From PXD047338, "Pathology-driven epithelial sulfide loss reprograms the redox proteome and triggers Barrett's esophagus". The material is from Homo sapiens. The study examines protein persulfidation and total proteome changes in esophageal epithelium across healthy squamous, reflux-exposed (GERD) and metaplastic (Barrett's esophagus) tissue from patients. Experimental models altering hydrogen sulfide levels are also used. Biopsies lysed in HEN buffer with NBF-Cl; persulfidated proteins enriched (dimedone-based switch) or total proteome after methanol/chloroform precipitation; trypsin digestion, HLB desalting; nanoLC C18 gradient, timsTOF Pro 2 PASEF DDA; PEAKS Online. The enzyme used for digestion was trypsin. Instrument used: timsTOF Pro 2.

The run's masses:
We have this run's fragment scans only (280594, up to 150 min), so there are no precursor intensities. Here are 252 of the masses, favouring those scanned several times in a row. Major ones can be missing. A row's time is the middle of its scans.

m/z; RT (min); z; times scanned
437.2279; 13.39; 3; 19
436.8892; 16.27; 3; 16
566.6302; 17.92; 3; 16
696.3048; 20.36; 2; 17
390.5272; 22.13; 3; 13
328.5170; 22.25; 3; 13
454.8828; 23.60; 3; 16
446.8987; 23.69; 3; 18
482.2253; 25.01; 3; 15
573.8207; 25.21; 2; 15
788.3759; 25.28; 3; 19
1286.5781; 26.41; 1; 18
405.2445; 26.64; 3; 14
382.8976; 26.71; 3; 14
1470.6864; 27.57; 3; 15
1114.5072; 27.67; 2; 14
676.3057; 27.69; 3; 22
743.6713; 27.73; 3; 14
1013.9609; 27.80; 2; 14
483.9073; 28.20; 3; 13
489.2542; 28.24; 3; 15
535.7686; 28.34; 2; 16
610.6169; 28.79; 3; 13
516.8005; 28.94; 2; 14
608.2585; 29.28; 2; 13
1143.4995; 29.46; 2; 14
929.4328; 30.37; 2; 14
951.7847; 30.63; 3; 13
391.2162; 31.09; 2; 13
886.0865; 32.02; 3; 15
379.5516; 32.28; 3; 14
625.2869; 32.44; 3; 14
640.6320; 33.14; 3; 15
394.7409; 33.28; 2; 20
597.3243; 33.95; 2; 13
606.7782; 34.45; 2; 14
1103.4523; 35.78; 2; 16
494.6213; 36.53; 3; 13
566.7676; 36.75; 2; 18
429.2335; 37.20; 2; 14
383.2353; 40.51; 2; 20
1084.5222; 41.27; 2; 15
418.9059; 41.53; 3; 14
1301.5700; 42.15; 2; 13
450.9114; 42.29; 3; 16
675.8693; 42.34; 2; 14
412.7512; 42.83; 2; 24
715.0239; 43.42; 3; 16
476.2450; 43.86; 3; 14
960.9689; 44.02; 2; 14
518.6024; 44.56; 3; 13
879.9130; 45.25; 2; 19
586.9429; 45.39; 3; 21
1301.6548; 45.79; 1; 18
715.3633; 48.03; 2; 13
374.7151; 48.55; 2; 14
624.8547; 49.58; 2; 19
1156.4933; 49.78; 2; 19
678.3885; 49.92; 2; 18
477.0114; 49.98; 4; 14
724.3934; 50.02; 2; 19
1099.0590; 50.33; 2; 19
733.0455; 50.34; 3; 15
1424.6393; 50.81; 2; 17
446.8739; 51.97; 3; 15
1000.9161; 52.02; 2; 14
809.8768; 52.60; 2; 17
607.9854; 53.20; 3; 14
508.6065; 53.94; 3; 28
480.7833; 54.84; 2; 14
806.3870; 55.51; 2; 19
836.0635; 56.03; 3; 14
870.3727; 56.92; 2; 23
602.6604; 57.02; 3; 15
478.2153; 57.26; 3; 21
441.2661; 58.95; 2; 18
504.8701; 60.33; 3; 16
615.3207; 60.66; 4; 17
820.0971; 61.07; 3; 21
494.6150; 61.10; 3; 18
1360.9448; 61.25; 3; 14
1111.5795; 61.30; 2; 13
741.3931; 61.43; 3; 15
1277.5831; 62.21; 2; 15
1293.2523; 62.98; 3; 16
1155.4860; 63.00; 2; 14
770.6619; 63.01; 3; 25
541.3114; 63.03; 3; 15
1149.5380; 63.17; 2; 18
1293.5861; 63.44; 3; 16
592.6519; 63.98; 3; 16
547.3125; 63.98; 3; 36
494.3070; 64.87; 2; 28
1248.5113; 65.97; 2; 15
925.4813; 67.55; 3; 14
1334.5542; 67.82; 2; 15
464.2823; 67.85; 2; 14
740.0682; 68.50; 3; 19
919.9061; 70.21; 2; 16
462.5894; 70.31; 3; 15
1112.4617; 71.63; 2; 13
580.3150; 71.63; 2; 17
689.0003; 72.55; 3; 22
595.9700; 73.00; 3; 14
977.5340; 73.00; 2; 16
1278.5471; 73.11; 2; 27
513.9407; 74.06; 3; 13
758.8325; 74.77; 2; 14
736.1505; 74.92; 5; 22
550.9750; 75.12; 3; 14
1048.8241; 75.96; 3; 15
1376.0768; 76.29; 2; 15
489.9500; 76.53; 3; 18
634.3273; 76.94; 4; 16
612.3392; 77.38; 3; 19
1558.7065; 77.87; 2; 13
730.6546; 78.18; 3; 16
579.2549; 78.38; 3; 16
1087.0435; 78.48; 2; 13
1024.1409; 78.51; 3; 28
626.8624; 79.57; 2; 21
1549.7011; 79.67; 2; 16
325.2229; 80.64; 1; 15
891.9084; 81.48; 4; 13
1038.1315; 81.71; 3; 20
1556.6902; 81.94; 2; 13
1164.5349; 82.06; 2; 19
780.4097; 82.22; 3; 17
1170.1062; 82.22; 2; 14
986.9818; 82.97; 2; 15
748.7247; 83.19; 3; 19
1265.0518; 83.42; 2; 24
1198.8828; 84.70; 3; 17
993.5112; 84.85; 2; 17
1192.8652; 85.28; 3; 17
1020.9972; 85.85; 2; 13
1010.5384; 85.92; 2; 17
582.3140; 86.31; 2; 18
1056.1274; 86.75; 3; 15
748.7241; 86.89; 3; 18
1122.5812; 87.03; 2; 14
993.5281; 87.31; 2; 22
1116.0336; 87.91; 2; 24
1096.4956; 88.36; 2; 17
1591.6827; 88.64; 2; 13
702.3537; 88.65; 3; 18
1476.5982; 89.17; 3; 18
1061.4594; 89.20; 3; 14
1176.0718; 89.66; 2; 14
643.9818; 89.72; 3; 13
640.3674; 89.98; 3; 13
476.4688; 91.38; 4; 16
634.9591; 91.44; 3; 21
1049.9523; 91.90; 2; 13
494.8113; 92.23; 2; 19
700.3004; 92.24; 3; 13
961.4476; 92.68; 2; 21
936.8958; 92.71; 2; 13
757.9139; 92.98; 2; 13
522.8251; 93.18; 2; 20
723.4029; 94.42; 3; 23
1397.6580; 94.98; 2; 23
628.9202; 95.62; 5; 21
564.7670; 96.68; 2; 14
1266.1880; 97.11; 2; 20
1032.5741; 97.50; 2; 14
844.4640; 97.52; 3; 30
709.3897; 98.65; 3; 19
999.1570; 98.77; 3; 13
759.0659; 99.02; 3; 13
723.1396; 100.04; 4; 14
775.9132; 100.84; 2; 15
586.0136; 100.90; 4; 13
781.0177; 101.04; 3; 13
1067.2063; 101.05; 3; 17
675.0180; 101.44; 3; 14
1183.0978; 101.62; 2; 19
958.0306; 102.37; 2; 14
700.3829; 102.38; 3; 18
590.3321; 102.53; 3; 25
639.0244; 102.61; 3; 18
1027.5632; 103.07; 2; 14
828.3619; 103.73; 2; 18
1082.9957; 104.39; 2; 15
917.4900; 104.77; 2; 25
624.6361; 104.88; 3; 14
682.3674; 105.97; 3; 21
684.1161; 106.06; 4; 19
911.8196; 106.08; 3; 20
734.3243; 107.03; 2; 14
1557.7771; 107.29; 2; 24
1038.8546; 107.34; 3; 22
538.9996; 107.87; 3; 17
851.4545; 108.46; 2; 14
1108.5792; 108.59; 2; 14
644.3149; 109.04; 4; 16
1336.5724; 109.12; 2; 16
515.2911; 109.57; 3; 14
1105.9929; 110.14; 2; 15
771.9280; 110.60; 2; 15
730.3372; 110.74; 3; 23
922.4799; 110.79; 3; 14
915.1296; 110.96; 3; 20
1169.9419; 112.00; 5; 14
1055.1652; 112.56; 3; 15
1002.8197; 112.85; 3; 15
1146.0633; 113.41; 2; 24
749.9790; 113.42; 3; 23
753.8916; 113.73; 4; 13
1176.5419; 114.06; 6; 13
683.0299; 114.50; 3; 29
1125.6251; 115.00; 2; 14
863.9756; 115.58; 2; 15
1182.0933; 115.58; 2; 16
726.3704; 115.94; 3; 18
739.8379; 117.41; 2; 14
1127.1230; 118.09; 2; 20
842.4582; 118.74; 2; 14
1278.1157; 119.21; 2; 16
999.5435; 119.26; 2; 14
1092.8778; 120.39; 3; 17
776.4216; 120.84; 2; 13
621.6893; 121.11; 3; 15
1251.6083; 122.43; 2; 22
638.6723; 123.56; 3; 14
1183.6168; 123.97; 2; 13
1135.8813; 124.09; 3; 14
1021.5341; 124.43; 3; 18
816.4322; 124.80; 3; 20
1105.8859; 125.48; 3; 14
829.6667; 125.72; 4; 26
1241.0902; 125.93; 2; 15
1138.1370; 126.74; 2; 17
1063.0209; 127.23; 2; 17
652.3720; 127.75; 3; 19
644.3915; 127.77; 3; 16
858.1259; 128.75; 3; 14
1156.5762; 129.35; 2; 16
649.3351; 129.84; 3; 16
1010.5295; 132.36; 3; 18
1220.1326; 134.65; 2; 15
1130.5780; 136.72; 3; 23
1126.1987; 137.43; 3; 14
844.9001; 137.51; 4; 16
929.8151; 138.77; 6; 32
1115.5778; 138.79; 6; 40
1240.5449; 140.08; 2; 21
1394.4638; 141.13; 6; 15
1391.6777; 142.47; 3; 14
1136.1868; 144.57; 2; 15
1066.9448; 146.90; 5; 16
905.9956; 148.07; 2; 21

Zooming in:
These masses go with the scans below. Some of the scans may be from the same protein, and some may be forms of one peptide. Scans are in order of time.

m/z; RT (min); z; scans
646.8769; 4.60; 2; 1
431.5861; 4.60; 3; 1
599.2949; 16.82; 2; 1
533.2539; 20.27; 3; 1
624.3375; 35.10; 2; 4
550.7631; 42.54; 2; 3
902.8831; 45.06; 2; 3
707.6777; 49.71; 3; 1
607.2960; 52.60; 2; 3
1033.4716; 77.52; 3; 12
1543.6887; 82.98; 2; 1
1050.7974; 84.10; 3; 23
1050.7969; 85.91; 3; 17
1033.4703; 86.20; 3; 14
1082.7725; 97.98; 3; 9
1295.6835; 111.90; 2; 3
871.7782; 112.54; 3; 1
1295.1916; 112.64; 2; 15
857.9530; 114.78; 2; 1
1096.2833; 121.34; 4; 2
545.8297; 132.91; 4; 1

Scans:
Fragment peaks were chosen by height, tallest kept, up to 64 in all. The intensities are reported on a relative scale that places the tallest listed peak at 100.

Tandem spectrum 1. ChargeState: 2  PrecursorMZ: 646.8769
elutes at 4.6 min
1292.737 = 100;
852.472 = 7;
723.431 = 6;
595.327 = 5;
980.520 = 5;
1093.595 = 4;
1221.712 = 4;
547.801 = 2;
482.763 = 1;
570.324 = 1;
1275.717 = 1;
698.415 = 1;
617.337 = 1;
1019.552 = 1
Match: AKLQEKPSHVR
How sure: high
Identified fragments:
570.324	b5
595.327	y5
698.415	b6
723.431	y6
852.472	y7
980.520	y8
1019.552	b9
1093.595	y9
1221.712	y10
1292.737	prec

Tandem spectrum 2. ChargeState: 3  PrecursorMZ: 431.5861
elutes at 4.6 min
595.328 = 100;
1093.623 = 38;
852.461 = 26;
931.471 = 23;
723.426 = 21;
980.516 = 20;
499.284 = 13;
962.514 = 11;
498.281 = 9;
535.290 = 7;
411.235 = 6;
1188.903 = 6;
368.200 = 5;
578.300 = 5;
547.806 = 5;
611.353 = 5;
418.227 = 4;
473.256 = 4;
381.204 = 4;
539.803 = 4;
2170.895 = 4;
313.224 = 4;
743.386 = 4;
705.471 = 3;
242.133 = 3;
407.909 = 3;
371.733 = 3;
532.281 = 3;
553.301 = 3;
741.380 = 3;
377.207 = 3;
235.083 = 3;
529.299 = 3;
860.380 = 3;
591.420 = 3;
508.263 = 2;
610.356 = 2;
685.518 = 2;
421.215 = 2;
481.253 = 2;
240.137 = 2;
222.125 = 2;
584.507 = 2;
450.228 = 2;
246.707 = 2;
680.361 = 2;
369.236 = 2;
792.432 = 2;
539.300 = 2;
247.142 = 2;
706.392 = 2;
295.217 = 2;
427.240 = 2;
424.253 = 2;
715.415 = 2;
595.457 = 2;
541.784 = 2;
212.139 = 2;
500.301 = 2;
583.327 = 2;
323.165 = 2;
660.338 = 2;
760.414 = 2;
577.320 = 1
Same neutral mass as scan 1, at another charge and at about the same time. Shared peaks include that scan's y5, y6, y7 and y8.
Match: AKLQEKPSHVR
How sure: high
Identified fragments:
212.139	b4-18^2+
295.217	b3-18
313.224	b3
407.909	y10^3+
418.227	y7-17^2+
421.215	internal PSHV
424.253	b4-17
481.253	y4-17
498.281	y4
499.284	internal KLQE
553.301	b5-17
577.320	y5-18
578.300	y5-17
595.328	y5
611.353	y10^2+
706.392	y6-17
723.426	y6
852.461	y7
962.514	y8-18
980.516	y8
1093.623	y9

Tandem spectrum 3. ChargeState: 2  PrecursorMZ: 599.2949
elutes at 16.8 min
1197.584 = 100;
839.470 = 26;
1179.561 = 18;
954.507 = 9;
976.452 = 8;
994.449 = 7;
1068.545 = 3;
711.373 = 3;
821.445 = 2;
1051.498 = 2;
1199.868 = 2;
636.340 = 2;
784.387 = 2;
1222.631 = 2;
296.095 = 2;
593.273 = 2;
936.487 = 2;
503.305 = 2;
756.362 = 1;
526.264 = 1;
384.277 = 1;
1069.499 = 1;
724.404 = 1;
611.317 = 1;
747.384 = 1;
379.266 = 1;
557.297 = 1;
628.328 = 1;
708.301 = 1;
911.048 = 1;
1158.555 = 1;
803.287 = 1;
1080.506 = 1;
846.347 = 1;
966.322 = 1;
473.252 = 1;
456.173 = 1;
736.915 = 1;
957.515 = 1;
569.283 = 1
Match: ENDPIRGPDGK
How sure: high
Identified fragments:
456.173	b4
526.264	y10-17^2+
611.317	y6-18
724.404	y7-18
839.470	y8
936.487	y9-18
954.507	y9
976.452	b9-18
994.449	b9
1051.498	b10
1068.545	y10
1197.584	prec

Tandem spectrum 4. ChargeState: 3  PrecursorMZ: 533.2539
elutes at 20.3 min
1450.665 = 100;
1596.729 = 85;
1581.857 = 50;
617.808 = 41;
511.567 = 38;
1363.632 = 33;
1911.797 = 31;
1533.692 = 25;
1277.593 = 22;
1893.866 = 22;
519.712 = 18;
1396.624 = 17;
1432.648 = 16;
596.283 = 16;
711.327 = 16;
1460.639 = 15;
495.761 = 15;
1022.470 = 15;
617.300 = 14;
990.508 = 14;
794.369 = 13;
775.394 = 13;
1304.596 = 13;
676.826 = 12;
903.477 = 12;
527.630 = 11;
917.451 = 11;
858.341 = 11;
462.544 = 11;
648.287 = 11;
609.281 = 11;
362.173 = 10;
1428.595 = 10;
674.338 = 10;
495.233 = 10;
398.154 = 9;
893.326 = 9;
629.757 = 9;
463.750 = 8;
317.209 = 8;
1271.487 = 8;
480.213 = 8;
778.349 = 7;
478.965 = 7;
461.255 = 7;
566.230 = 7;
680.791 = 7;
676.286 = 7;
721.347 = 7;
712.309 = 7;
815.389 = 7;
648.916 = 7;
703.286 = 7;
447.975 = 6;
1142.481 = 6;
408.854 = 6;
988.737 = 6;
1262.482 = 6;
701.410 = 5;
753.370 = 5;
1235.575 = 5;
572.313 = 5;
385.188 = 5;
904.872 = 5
Match: FSEENSKTDQNLGK as its M+1 isotope
How sure: fairly high
Identified fragments:
317.209	y3
495.761	y9^2+
519.712	b9^2+
617.300	y11^2+
674.338	y6
775.394	y7
903.477	y8
990.508	y9
1432.648	y13-17
1596.729	prec

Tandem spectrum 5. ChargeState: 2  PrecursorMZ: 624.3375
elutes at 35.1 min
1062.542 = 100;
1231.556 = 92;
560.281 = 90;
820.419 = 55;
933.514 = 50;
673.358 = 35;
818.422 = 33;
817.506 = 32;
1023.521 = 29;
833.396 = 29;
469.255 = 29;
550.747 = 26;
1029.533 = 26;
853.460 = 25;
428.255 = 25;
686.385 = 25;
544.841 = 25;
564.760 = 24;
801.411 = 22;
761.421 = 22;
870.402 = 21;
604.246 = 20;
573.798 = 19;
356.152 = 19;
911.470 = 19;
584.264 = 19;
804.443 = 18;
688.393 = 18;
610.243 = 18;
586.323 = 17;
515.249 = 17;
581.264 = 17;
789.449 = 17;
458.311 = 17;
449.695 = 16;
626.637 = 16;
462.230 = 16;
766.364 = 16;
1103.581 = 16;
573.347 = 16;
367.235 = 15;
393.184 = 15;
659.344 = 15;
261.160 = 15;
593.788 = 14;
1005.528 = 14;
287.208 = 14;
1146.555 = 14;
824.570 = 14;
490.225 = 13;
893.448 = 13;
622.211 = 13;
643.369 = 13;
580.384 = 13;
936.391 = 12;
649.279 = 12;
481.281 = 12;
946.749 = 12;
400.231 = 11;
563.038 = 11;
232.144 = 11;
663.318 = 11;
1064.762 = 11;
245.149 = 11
Match: GKELFIQQER
How sure: high
Identified fragments:
428.255	b4
560.281	y4
673.358	y5
688.393	b6
820.419	y6
933.514	y7
1062.542	y8

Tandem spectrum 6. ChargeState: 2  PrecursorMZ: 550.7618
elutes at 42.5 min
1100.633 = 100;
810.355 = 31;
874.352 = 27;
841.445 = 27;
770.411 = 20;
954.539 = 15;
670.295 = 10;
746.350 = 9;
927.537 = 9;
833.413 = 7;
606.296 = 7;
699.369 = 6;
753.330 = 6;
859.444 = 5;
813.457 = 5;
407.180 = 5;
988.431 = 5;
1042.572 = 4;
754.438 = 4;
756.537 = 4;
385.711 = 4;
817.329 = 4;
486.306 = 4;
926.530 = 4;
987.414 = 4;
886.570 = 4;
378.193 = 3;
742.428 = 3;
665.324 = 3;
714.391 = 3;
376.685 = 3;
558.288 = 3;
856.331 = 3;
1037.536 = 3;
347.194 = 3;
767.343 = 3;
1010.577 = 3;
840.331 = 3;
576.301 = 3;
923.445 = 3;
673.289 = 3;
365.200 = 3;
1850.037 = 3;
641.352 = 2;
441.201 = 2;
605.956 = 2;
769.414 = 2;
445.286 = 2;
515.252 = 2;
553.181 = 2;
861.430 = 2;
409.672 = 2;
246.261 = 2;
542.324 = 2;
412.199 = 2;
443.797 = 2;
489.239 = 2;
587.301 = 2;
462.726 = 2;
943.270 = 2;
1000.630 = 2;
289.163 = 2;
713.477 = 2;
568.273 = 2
Match: LLGM[Oxidation]SFM[Oxidation]NR
How sure: fairly high
Identified fragments:
289.163	y2
606.296	y5-64
665.324	b6
670.295	y5
753.330	y6-64
810.355	y7-64
817.329	y6
874.352	y7

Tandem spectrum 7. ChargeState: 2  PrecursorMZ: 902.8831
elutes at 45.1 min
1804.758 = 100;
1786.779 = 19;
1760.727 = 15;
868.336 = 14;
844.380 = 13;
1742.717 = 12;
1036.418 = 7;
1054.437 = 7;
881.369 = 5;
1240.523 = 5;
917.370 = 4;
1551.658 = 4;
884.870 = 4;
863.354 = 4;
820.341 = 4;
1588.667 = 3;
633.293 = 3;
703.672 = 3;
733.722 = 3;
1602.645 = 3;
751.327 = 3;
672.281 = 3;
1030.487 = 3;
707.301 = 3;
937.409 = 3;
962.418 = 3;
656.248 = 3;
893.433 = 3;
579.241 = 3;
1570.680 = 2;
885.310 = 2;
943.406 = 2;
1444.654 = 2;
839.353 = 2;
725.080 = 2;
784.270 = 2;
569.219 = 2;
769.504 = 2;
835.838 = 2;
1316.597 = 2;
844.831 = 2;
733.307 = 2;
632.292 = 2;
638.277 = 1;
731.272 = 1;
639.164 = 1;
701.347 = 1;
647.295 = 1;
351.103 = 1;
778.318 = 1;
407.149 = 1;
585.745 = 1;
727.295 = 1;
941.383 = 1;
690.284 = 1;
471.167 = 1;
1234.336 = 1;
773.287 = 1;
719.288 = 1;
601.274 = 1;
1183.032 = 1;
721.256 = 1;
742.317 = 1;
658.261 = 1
Match: TDYNASVSVPDSSGPER with an aluminium ion in place of three protons (+23.958 Da); the site is not settled
How sure: low
Identified fragments:
569.219	y5
647.295	y13-18^2+
656.248	y6
733.307	b7-18
751.327	b7
820.341	b8-18
868.336	y8
937.409	b9
1036.418	y10-18
1054.437	y10
1240.523	y12
1570.680	y15-18
1588.667	y15

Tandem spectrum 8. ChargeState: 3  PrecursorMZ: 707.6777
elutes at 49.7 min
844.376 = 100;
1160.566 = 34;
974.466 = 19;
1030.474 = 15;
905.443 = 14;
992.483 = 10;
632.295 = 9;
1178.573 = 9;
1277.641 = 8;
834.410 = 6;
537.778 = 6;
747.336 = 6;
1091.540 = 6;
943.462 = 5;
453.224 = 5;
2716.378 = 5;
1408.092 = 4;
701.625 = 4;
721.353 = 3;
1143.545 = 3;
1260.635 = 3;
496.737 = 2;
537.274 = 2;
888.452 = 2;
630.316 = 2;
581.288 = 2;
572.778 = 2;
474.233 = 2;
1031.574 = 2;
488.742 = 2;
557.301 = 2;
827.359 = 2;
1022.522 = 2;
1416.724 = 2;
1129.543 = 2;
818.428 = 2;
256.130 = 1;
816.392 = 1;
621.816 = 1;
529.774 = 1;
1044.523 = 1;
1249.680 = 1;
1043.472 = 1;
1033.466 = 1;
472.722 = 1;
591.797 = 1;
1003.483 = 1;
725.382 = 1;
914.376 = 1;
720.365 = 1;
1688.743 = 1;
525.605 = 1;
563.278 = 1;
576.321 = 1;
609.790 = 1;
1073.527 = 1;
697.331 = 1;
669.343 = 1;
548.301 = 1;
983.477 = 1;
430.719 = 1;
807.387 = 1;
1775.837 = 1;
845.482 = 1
Match: ALRTDYNASVSVPDSSGPER
How sure: high
Identified fragments:
453.224	b8^2+
496.737	b9^2+
537.274	b10-18^2+
557.301	b5
630.316	b12-18^2+
632.295	y6
720.365	b6
816.392	b7-18
827.359	y8-17
834.410	b7
844.376	y8
905.443	b8
974.466	b9-18
992.483	b9
1030.474	y10
1073.527	b10-18
1091.540	b10
1129.543	y11
1160.566	b11-18
1178.573	b11
1277.641	b12

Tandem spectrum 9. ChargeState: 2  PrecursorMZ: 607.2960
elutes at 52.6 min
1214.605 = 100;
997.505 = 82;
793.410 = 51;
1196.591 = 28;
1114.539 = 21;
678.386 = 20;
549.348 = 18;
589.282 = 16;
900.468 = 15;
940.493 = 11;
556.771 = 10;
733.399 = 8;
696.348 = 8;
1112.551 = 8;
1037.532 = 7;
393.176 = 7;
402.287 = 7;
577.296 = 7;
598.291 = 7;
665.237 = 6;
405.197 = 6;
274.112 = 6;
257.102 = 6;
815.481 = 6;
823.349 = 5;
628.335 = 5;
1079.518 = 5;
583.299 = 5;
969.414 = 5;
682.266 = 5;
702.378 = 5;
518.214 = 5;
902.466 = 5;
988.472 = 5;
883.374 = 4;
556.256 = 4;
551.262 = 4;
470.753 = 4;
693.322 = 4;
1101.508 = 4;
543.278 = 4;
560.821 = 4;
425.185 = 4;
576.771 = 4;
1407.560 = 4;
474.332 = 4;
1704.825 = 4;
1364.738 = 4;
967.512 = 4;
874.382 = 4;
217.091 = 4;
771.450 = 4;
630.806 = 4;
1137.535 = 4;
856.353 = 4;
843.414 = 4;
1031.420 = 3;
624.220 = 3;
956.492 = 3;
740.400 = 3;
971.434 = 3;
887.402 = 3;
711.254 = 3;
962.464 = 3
Match: TDGFDEFKVR
How sure: high
Identified fragments:
402.287	y3
470.753	y7^2+
549.348	y4
556.771	y9^2+
598.291	prec-18^2+
665.237	b6
678.386	y5
793.410	y6
940.493	y7
997.505	y8
1112.551	y9

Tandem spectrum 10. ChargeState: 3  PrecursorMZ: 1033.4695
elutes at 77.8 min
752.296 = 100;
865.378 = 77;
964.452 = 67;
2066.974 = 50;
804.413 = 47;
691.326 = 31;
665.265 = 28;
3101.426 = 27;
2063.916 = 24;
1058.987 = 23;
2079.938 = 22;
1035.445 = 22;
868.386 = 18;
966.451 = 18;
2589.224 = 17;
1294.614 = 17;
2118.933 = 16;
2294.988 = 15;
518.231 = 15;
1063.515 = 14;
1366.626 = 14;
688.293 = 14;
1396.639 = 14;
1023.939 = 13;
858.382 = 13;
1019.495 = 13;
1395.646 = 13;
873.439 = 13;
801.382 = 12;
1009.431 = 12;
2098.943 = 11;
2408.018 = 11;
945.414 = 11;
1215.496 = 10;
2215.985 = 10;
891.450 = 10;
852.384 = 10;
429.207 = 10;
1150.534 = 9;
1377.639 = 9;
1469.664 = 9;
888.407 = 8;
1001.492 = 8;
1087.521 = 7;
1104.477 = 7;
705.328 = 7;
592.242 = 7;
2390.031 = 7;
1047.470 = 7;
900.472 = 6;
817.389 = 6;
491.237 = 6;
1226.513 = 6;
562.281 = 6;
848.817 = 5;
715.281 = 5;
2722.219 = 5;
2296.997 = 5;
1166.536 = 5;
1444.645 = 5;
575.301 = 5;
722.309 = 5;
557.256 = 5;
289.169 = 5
Match: [Formyl]-TLYDAELSQMQSHISDTSVVLSM[Oxidation]DNNR
How sure: very low
Other contenders: TLYDAELS[Formyl]QMQSHISDTSVVLSM[Oxidation]DNNR - very low; TLYDAELSQMQS[Formyl]HISDTSVVLSM[Oxidation]DNNR - very low; TLYDAELSQMQSHIS[Formyl]DTSVVLSM[Oxidation]DNNR - very low
Identified fragments for the leading candidate:
518.231	y4
665.265	y5
752.296	y6
801.382	y7-64
858.382	b15-17^2+
865.378	y7
964.452	y8
1009.431	b18-18^2+
1058.987	b19-18^2+
1063.515	y9
1150.534	y10
1366.626	y12
2215.985	b20-18

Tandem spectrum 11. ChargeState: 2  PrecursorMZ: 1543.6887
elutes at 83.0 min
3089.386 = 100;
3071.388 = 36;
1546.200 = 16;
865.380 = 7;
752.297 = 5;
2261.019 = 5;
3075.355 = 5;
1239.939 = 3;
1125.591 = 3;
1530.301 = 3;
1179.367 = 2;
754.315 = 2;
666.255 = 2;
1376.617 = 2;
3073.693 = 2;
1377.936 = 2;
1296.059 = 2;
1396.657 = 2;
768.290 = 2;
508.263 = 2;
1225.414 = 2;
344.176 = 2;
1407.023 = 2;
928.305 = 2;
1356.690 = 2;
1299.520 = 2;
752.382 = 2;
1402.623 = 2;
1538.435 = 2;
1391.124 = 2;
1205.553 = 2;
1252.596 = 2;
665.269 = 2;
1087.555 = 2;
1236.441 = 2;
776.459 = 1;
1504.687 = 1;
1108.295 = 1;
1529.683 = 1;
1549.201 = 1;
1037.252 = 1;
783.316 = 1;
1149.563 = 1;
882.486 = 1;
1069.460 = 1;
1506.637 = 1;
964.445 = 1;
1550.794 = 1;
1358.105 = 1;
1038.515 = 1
Match: TLYDAELSQM[Oxidation]QSHISDTSVVLSM[Oxidation]DNNR
How sure: low
Identified fragments:
665.269	y5
752.297	y6
865.380	y7
964.445	y8
1391.124	b25-17^2+

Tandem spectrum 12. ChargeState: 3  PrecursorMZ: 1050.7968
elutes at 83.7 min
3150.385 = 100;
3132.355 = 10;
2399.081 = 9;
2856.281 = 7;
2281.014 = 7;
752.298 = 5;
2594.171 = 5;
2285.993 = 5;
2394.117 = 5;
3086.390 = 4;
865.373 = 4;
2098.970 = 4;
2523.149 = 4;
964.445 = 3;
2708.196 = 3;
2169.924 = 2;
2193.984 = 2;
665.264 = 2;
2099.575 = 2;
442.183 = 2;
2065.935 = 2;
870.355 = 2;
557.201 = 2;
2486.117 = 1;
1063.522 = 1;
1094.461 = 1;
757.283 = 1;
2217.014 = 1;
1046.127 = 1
Match: TLYDAELSQMQSHIS[Phospho]DTSVVLSM[Oxidation]DNNR
How sure: very low
Other contenders: TLYDAELSQMQSHISDTS[Phospho]VVLSM[Oxidation]DNNR - very low; TLYDAELSQMQS[Phospho]HISDTSVVLSM[Oxidation]DNNR - very low; TLYDAELS[Phospho]QMQSHISDTSVVLSM[Oxidation]DNNR - very low
Identified fragments for the leading candidate:
665.264	y5
752.298	y6
865.373	y7
964.445	y8
1063.522	y9
2169.924	b19-17
2285.993	b20
2399.081	b21
2486.117	b22
3150.385	prec

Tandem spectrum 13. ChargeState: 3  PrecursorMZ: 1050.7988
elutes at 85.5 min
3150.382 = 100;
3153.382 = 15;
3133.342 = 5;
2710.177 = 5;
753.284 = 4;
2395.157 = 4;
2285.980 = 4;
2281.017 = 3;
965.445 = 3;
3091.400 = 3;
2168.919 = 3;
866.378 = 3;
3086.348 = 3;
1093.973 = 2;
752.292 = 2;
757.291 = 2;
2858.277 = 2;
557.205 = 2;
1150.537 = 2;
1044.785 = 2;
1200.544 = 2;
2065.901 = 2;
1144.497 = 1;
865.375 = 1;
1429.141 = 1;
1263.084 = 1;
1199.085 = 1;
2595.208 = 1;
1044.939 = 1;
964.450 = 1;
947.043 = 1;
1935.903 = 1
Match: TLYDAELSQMQSHIS[Phospho]DTSVVLSM[Oxidation]DNNR
How sure: very low
Other contenders: TLYDAELSQMQS[Phospho]HISDTSVVLSM[Oxidation]DNNR - very low; TLYDAELS[Phospho]QMQSHISDTSVVLSM[Oxidation]DNNR - very low; TLYDAELSQMQSHISDT[Phospho]SVVLSM[Oxidation]DNNR - very low
Identified fragments for the leading candidate:
752.292	y6
865.375	y7
964.450	y8
1044.785	prec-18^3+
1093.973	b19^2+
1150.537	y10
2168.919	b19-18
2285.980	b20

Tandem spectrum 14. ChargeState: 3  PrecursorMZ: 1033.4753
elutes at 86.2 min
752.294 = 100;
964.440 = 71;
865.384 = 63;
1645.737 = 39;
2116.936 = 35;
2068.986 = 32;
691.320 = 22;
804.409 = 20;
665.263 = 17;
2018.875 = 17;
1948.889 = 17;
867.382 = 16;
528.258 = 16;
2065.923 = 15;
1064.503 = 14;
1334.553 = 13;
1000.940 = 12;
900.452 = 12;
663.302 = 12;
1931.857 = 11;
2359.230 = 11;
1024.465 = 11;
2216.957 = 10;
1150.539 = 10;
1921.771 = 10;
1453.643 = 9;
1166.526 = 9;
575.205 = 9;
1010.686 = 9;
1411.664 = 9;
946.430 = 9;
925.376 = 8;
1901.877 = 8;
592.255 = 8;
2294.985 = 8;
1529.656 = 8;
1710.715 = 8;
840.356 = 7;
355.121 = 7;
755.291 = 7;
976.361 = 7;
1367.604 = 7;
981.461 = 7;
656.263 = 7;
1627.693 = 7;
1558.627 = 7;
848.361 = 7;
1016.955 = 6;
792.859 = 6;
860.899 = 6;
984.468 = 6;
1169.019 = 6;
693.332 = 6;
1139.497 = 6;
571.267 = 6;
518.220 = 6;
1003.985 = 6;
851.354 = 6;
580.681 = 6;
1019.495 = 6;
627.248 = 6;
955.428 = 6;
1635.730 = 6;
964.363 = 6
Match: [Formyl]-TLYDAELSQMQSHISDTSVVLSM[Oxidation]DNNR
How sure: very low
Other contenders: T[Formyl]LYDAELSQMQSHISDTSVVLSM[Oxidation]DNNR - very low
Identified fragments for the leading candidate:
518.220	y4
592.255	b5
665.263	y5
752.294	y6
848.361	y7-17
865.384	y7
946.430	y8-18
964.440	y8
1016.955	y18-17^2+
1150.539	y10
1453.643	y13
1645.737	b14
1901.877	y17-17
2018.875	b18-17
2116.936	b19-18
2216.957	b20-17

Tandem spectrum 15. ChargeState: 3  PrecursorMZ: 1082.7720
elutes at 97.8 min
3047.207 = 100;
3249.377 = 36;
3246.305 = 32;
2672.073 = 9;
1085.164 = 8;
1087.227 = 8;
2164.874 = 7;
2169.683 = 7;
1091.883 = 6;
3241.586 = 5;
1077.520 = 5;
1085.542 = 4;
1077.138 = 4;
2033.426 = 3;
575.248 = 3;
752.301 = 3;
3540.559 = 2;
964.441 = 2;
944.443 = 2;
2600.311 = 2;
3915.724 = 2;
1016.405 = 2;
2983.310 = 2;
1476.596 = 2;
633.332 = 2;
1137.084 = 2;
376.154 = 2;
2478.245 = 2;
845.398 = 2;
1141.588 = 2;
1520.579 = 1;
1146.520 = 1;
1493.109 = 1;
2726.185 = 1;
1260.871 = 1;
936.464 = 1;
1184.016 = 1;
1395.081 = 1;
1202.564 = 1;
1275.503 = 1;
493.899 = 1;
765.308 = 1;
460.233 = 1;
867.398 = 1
Match: no reliable match

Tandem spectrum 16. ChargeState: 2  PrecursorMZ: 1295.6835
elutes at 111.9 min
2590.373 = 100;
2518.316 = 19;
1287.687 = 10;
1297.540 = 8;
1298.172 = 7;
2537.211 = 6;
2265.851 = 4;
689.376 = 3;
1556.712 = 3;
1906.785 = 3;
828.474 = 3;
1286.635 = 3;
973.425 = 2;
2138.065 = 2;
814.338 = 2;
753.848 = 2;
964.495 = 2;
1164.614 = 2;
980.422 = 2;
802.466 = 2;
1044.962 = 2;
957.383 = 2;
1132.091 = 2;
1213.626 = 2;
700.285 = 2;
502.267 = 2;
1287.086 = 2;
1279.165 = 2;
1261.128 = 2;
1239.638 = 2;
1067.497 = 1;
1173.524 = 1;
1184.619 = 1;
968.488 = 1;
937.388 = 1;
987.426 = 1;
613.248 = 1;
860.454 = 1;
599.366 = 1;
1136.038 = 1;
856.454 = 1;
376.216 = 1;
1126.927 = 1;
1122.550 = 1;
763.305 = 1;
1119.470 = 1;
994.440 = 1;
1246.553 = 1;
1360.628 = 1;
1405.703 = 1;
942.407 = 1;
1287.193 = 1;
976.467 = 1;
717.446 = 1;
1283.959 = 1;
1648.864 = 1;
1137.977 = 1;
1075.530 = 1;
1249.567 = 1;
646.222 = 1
Match: IITITGTQDQIQNAQYLLQN[Deamidated]SVK
How sure: low
Other contenders: IITITGTQDQIQNAQYLLQ[Deamidated]NSVK - very low
Identified fragments for the leading candidate:
599.366	b6
689.376	y6
802.466	y7
828.474	b8
1075.530	y19^2+
1164.614	y10

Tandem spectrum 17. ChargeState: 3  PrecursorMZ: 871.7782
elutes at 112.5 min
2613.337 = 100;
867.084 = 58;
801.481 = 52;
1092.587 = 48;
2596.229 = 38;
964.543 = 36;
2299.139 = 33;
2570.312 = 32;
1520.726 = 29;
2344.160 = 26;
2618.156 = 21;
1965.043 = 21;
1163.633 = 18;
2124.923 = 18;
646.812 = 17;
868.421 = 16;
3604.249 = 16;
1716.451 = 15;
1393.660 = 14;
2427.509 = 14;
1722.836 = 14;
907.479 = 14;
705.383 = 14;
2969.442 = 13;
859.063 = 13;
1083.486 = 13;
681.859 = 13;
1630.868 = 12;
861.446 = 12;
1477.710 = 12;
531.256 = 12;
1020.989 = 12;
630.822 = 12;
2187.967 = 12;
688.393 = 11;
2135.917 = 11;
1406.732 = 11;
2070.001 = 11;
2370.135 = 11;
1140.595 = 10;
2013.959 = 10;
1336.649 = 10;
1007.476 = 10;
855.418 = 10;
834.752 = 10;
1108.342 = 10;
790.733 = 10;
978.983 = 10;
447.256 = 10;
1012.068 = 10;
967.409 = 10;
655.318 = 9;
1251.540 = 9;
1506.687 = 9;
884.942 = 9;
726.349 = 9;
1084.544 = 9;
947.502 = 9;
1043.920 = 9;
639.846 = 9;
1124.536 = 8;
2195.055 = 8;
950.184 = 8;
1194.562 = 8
Match: IITITGTQDQIQNAQYLLQNSVK with an aluminium ion in place of three protons (+23.958 Da); the site is not settled
How sure: low
Identified fragments:
447.256	y4
630.822	y11-17^2+
688.393	y6
801.481	y7
884.942	y15-17^2+
947.502	y8-17
964.543	y8
1092.587	y9
1163.633	y10
1336.649	b12
2370.135	y21-17
2613.337	prec

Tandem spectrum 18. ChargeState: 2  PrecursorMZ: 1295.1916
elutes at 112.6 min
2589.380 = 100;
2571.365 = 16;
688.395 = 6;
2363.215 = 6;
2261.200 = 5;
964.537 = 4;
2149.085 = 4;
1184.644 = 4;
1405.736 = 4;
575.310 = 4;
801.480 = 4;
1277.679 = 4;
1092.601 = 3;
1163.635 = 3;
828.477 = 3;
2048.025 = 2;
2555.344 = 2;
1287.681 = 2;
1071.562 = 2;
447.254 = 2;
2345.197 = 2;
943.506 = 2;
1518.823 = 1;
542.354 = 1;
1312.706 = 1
Match: IITITGTQDQIQNAQYLLQNSVK
How sure: high
Identified fragments:
447.254	y4
542.354	b5
575.310	y5
688.395	y6
801.480	y7
828.477	b8
943.506	b9
964.537	y8
1071.562	b10
1092.601	y9
1163.635	y10
1184.644	b11
1277.679	y11
1312.706	b12
1405.736	y12
1518.823	y13
2048.025	y18
2149.085	y19
2345.197	y21-18
2363.215	y21
2589.380	prec

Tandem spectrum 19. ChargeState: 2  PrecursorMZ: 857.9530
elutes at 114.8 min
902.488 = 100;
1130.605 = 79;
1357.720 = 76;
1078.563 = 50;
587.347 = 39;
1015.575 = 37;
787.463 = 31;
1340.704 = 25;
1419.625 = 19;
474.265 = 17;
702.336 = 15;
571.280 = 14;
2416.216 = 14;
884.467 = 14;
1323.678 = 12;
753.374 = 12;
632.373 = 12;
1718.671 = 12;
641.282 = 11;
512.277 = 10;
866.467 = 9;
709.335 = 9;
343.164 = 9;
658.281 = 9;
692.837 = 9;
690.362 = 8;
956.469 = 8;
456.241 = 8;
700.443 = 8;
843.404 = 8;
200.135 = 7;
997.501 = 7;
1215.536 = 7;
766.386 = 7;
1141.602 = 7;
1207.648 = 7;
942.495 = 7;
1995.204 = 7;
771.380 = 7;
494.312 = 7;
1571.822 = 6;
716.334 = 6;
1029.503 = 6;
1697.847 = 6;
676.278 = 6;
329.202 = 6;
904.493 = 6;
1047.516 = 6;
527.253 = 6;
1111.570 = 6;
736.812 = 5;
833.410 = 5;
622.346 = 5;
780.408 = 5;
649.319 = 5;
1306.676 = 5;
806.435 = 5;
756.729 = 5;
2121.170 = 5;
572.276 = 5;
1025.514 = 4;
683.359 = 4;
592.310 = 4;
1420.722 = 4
Match: NNRSLDLDSIIAEVR
How sure: high
Identified fragments:
474.265	y4
587.347	y5
622.346	y11^2+
787.463	y7
902.488	y8
1015.575	y9
1130.605	y10

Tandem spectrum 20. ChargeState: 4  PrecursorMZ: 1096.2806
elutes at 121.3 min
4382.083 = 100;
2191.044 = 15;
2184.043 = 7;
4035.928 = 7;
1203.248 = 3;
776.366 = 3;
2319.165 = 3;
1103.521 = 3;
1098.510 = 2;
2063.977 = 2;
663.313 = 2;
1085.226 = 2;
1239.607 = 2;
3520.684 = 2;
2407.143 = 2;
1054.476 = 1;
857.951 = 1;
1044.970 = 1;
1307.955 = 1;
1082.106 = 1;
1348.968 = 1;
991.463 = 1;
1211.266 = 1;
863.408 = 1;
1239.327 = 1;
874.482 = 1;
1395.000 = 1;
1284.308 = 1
Match: TLYDAELSQMQSHISDTSVVLSM[Oxidation]DNNRSLDLDSIIAEVR
How sure: low
Identified fragments:
857.951	y15^2+
1044.970	b19-18^2+
1103.521	b20^2+
2063.977	y18

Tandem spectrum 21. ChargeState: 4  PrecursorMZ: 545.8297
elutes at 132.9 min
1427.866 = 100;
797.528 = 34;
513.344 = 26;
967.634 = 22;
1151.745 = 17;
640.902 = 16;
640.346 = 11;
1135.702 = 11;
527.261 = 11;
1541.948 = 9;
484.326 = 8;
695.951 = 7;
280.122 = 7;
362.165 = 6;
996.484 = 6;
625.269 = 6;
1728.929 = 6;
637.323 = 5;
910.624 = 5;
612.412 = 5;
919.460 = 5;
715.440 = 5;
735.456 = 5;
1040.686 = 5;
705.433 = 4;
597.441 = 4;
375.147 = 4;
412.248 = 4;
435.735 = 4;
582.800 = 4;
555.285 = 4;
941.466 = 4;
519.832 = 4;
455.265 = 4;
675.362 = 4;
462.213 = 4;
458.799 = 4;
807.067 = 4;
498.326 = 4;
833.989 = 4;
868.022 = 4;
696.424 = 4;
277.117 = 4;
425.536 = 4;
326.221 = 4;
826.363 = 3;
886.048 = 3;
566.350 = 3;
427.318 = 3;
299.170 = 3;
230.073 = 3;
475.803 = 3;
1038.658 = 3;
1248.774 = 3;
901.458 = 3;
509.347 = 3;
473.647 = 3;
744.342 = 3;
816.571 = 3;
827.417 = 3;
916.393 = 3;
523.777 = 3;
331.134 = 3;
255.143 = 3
Match: ANLINNIFELAGLGKVPLKR
How sure: high
Identified fragments:
277.117	internal FE
299.170	b3
412.248	b4
475.803	y9-17^2+
484.326	y9^2+
513.344	y4
519.832	y10^2+
612.412	y5
640.346	b6
640.902	y12^2+
705.433	y13-18^2+
797.528	y7
910.624	y8
967.634	y9
1038.658	y10
1151.745	y11
1427.866	y13

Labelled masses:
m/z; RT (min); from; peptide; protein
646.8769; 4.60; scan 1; AKLQEKPSHVR; SPINK5
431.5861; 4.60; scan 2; AKLQEKPSHVR; SPINK5
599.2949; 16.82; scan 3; ENDPIRGPDGK; SPINK5
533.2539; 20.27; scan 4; FSEENSKTDQNLGK as its M+1 isotope; SPINK5
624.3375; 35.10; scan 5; GKELFIQQER; LNPEP
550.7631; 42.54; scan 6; LLGM[Oxidation]SFM[Oxidation]NR; LNPEP
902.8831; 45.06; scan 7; TDYNASVSVPDSSGPER with an aluminium ion in place of three protons (+23.958 Da) (unlocalised) (only a guess); HNRNPK, if the peptide is right
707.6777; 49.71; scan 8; ALRTDYNASVSVPDSSGPER; HNRNPK
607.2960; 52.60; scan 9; TDGFDEFKVR; PML
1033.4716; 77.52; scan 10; [Formyl]-TLYDAELSQMQSHISDTSVVLSM[Oxidation]DNNR (only a guess); KRT3 (or a close relative), a contaminant, if the peptide is right
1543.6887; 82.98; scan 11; TLYDAELSQM[Oxidation]QSHISDTSVVLSM[Oxidation]DNNR (uncertain); KRT3 (or a close relative), a contaminant, if the peptide is right
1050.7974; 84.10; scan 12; TLYDAELSQMQSHIS[Phospho]DTSVVLSM[Oxidation]DNNR (only a guess); KRT3 (or a close relative), a contaminant, if the peptide is right
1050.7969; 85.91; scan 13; TLYDAELSQMQSHIS[Phospho]DTSVVLSM[Oxidation]DNNR (only a guess); KRT3 (or a close relative), a contaminant, if the peptide is right
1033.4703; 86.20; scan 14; [Formyl]-TLYDAELSQMQSHISDTSVVLSM[Oxidation]DNNR (only a guess); KRT3 (or a close relative), a contaminant, if the peptide is right
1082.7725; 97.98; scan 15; unassigned; -
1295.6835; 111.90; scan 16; IITITGTQDQIQNAQYLLQN[Deamidated]SVK (uncertain); HNRNPK, if the peptide is right
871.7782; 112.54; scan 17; IITITGTQDQIQNAQYLLQNSVK and an aluminium ion in place of three protons (+23.958 Da), position not fixed by the fragments (only a guess); HNRNPK, if the peptide is right
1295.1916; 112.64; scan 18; IITITGTQDQIQNAQYLLQNSVK; HNRNPK
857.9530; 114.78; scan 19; NNRSLDLDSIIAEVR; KRT3 (or a close relative), a contaminant
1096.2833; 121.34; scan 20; TLYDAELSQMQSHISDTSVVLSM[Oxidation]DNNRSLDLDSIIAEVR (uncertain); KRT3 (or a close relative), a contaminant, if the peptide is right
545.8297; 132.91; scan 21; ANLINNIFELAGLGKVPLKR; LNPEP

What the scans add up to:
- Scans 1, 2, 3 and 4: 3 peptides of Serine protease inhibitor Kazal-type 5 (SPINK5, Q9NQ38). These scans cover residues 269-282, 314-324 and 964-974 of its 1064 residues.
- Scans 5, 6 and 21: 3 peptides of Leucyl-cystinyl aminopeptidase (LNPEP, Q9UIQ6). These scans cover residues 76-84, 625-634 and 729-748 of its 1025 residues.
- Scans 8 and 18: 2 peptides of Heterogeneous nuclear ribonucleoprotein K (HNRNPK, P61978). These scans cover residues 67-86 and 434-456 of its 463 residues. Scans 7, 16 and 17 may belong here too.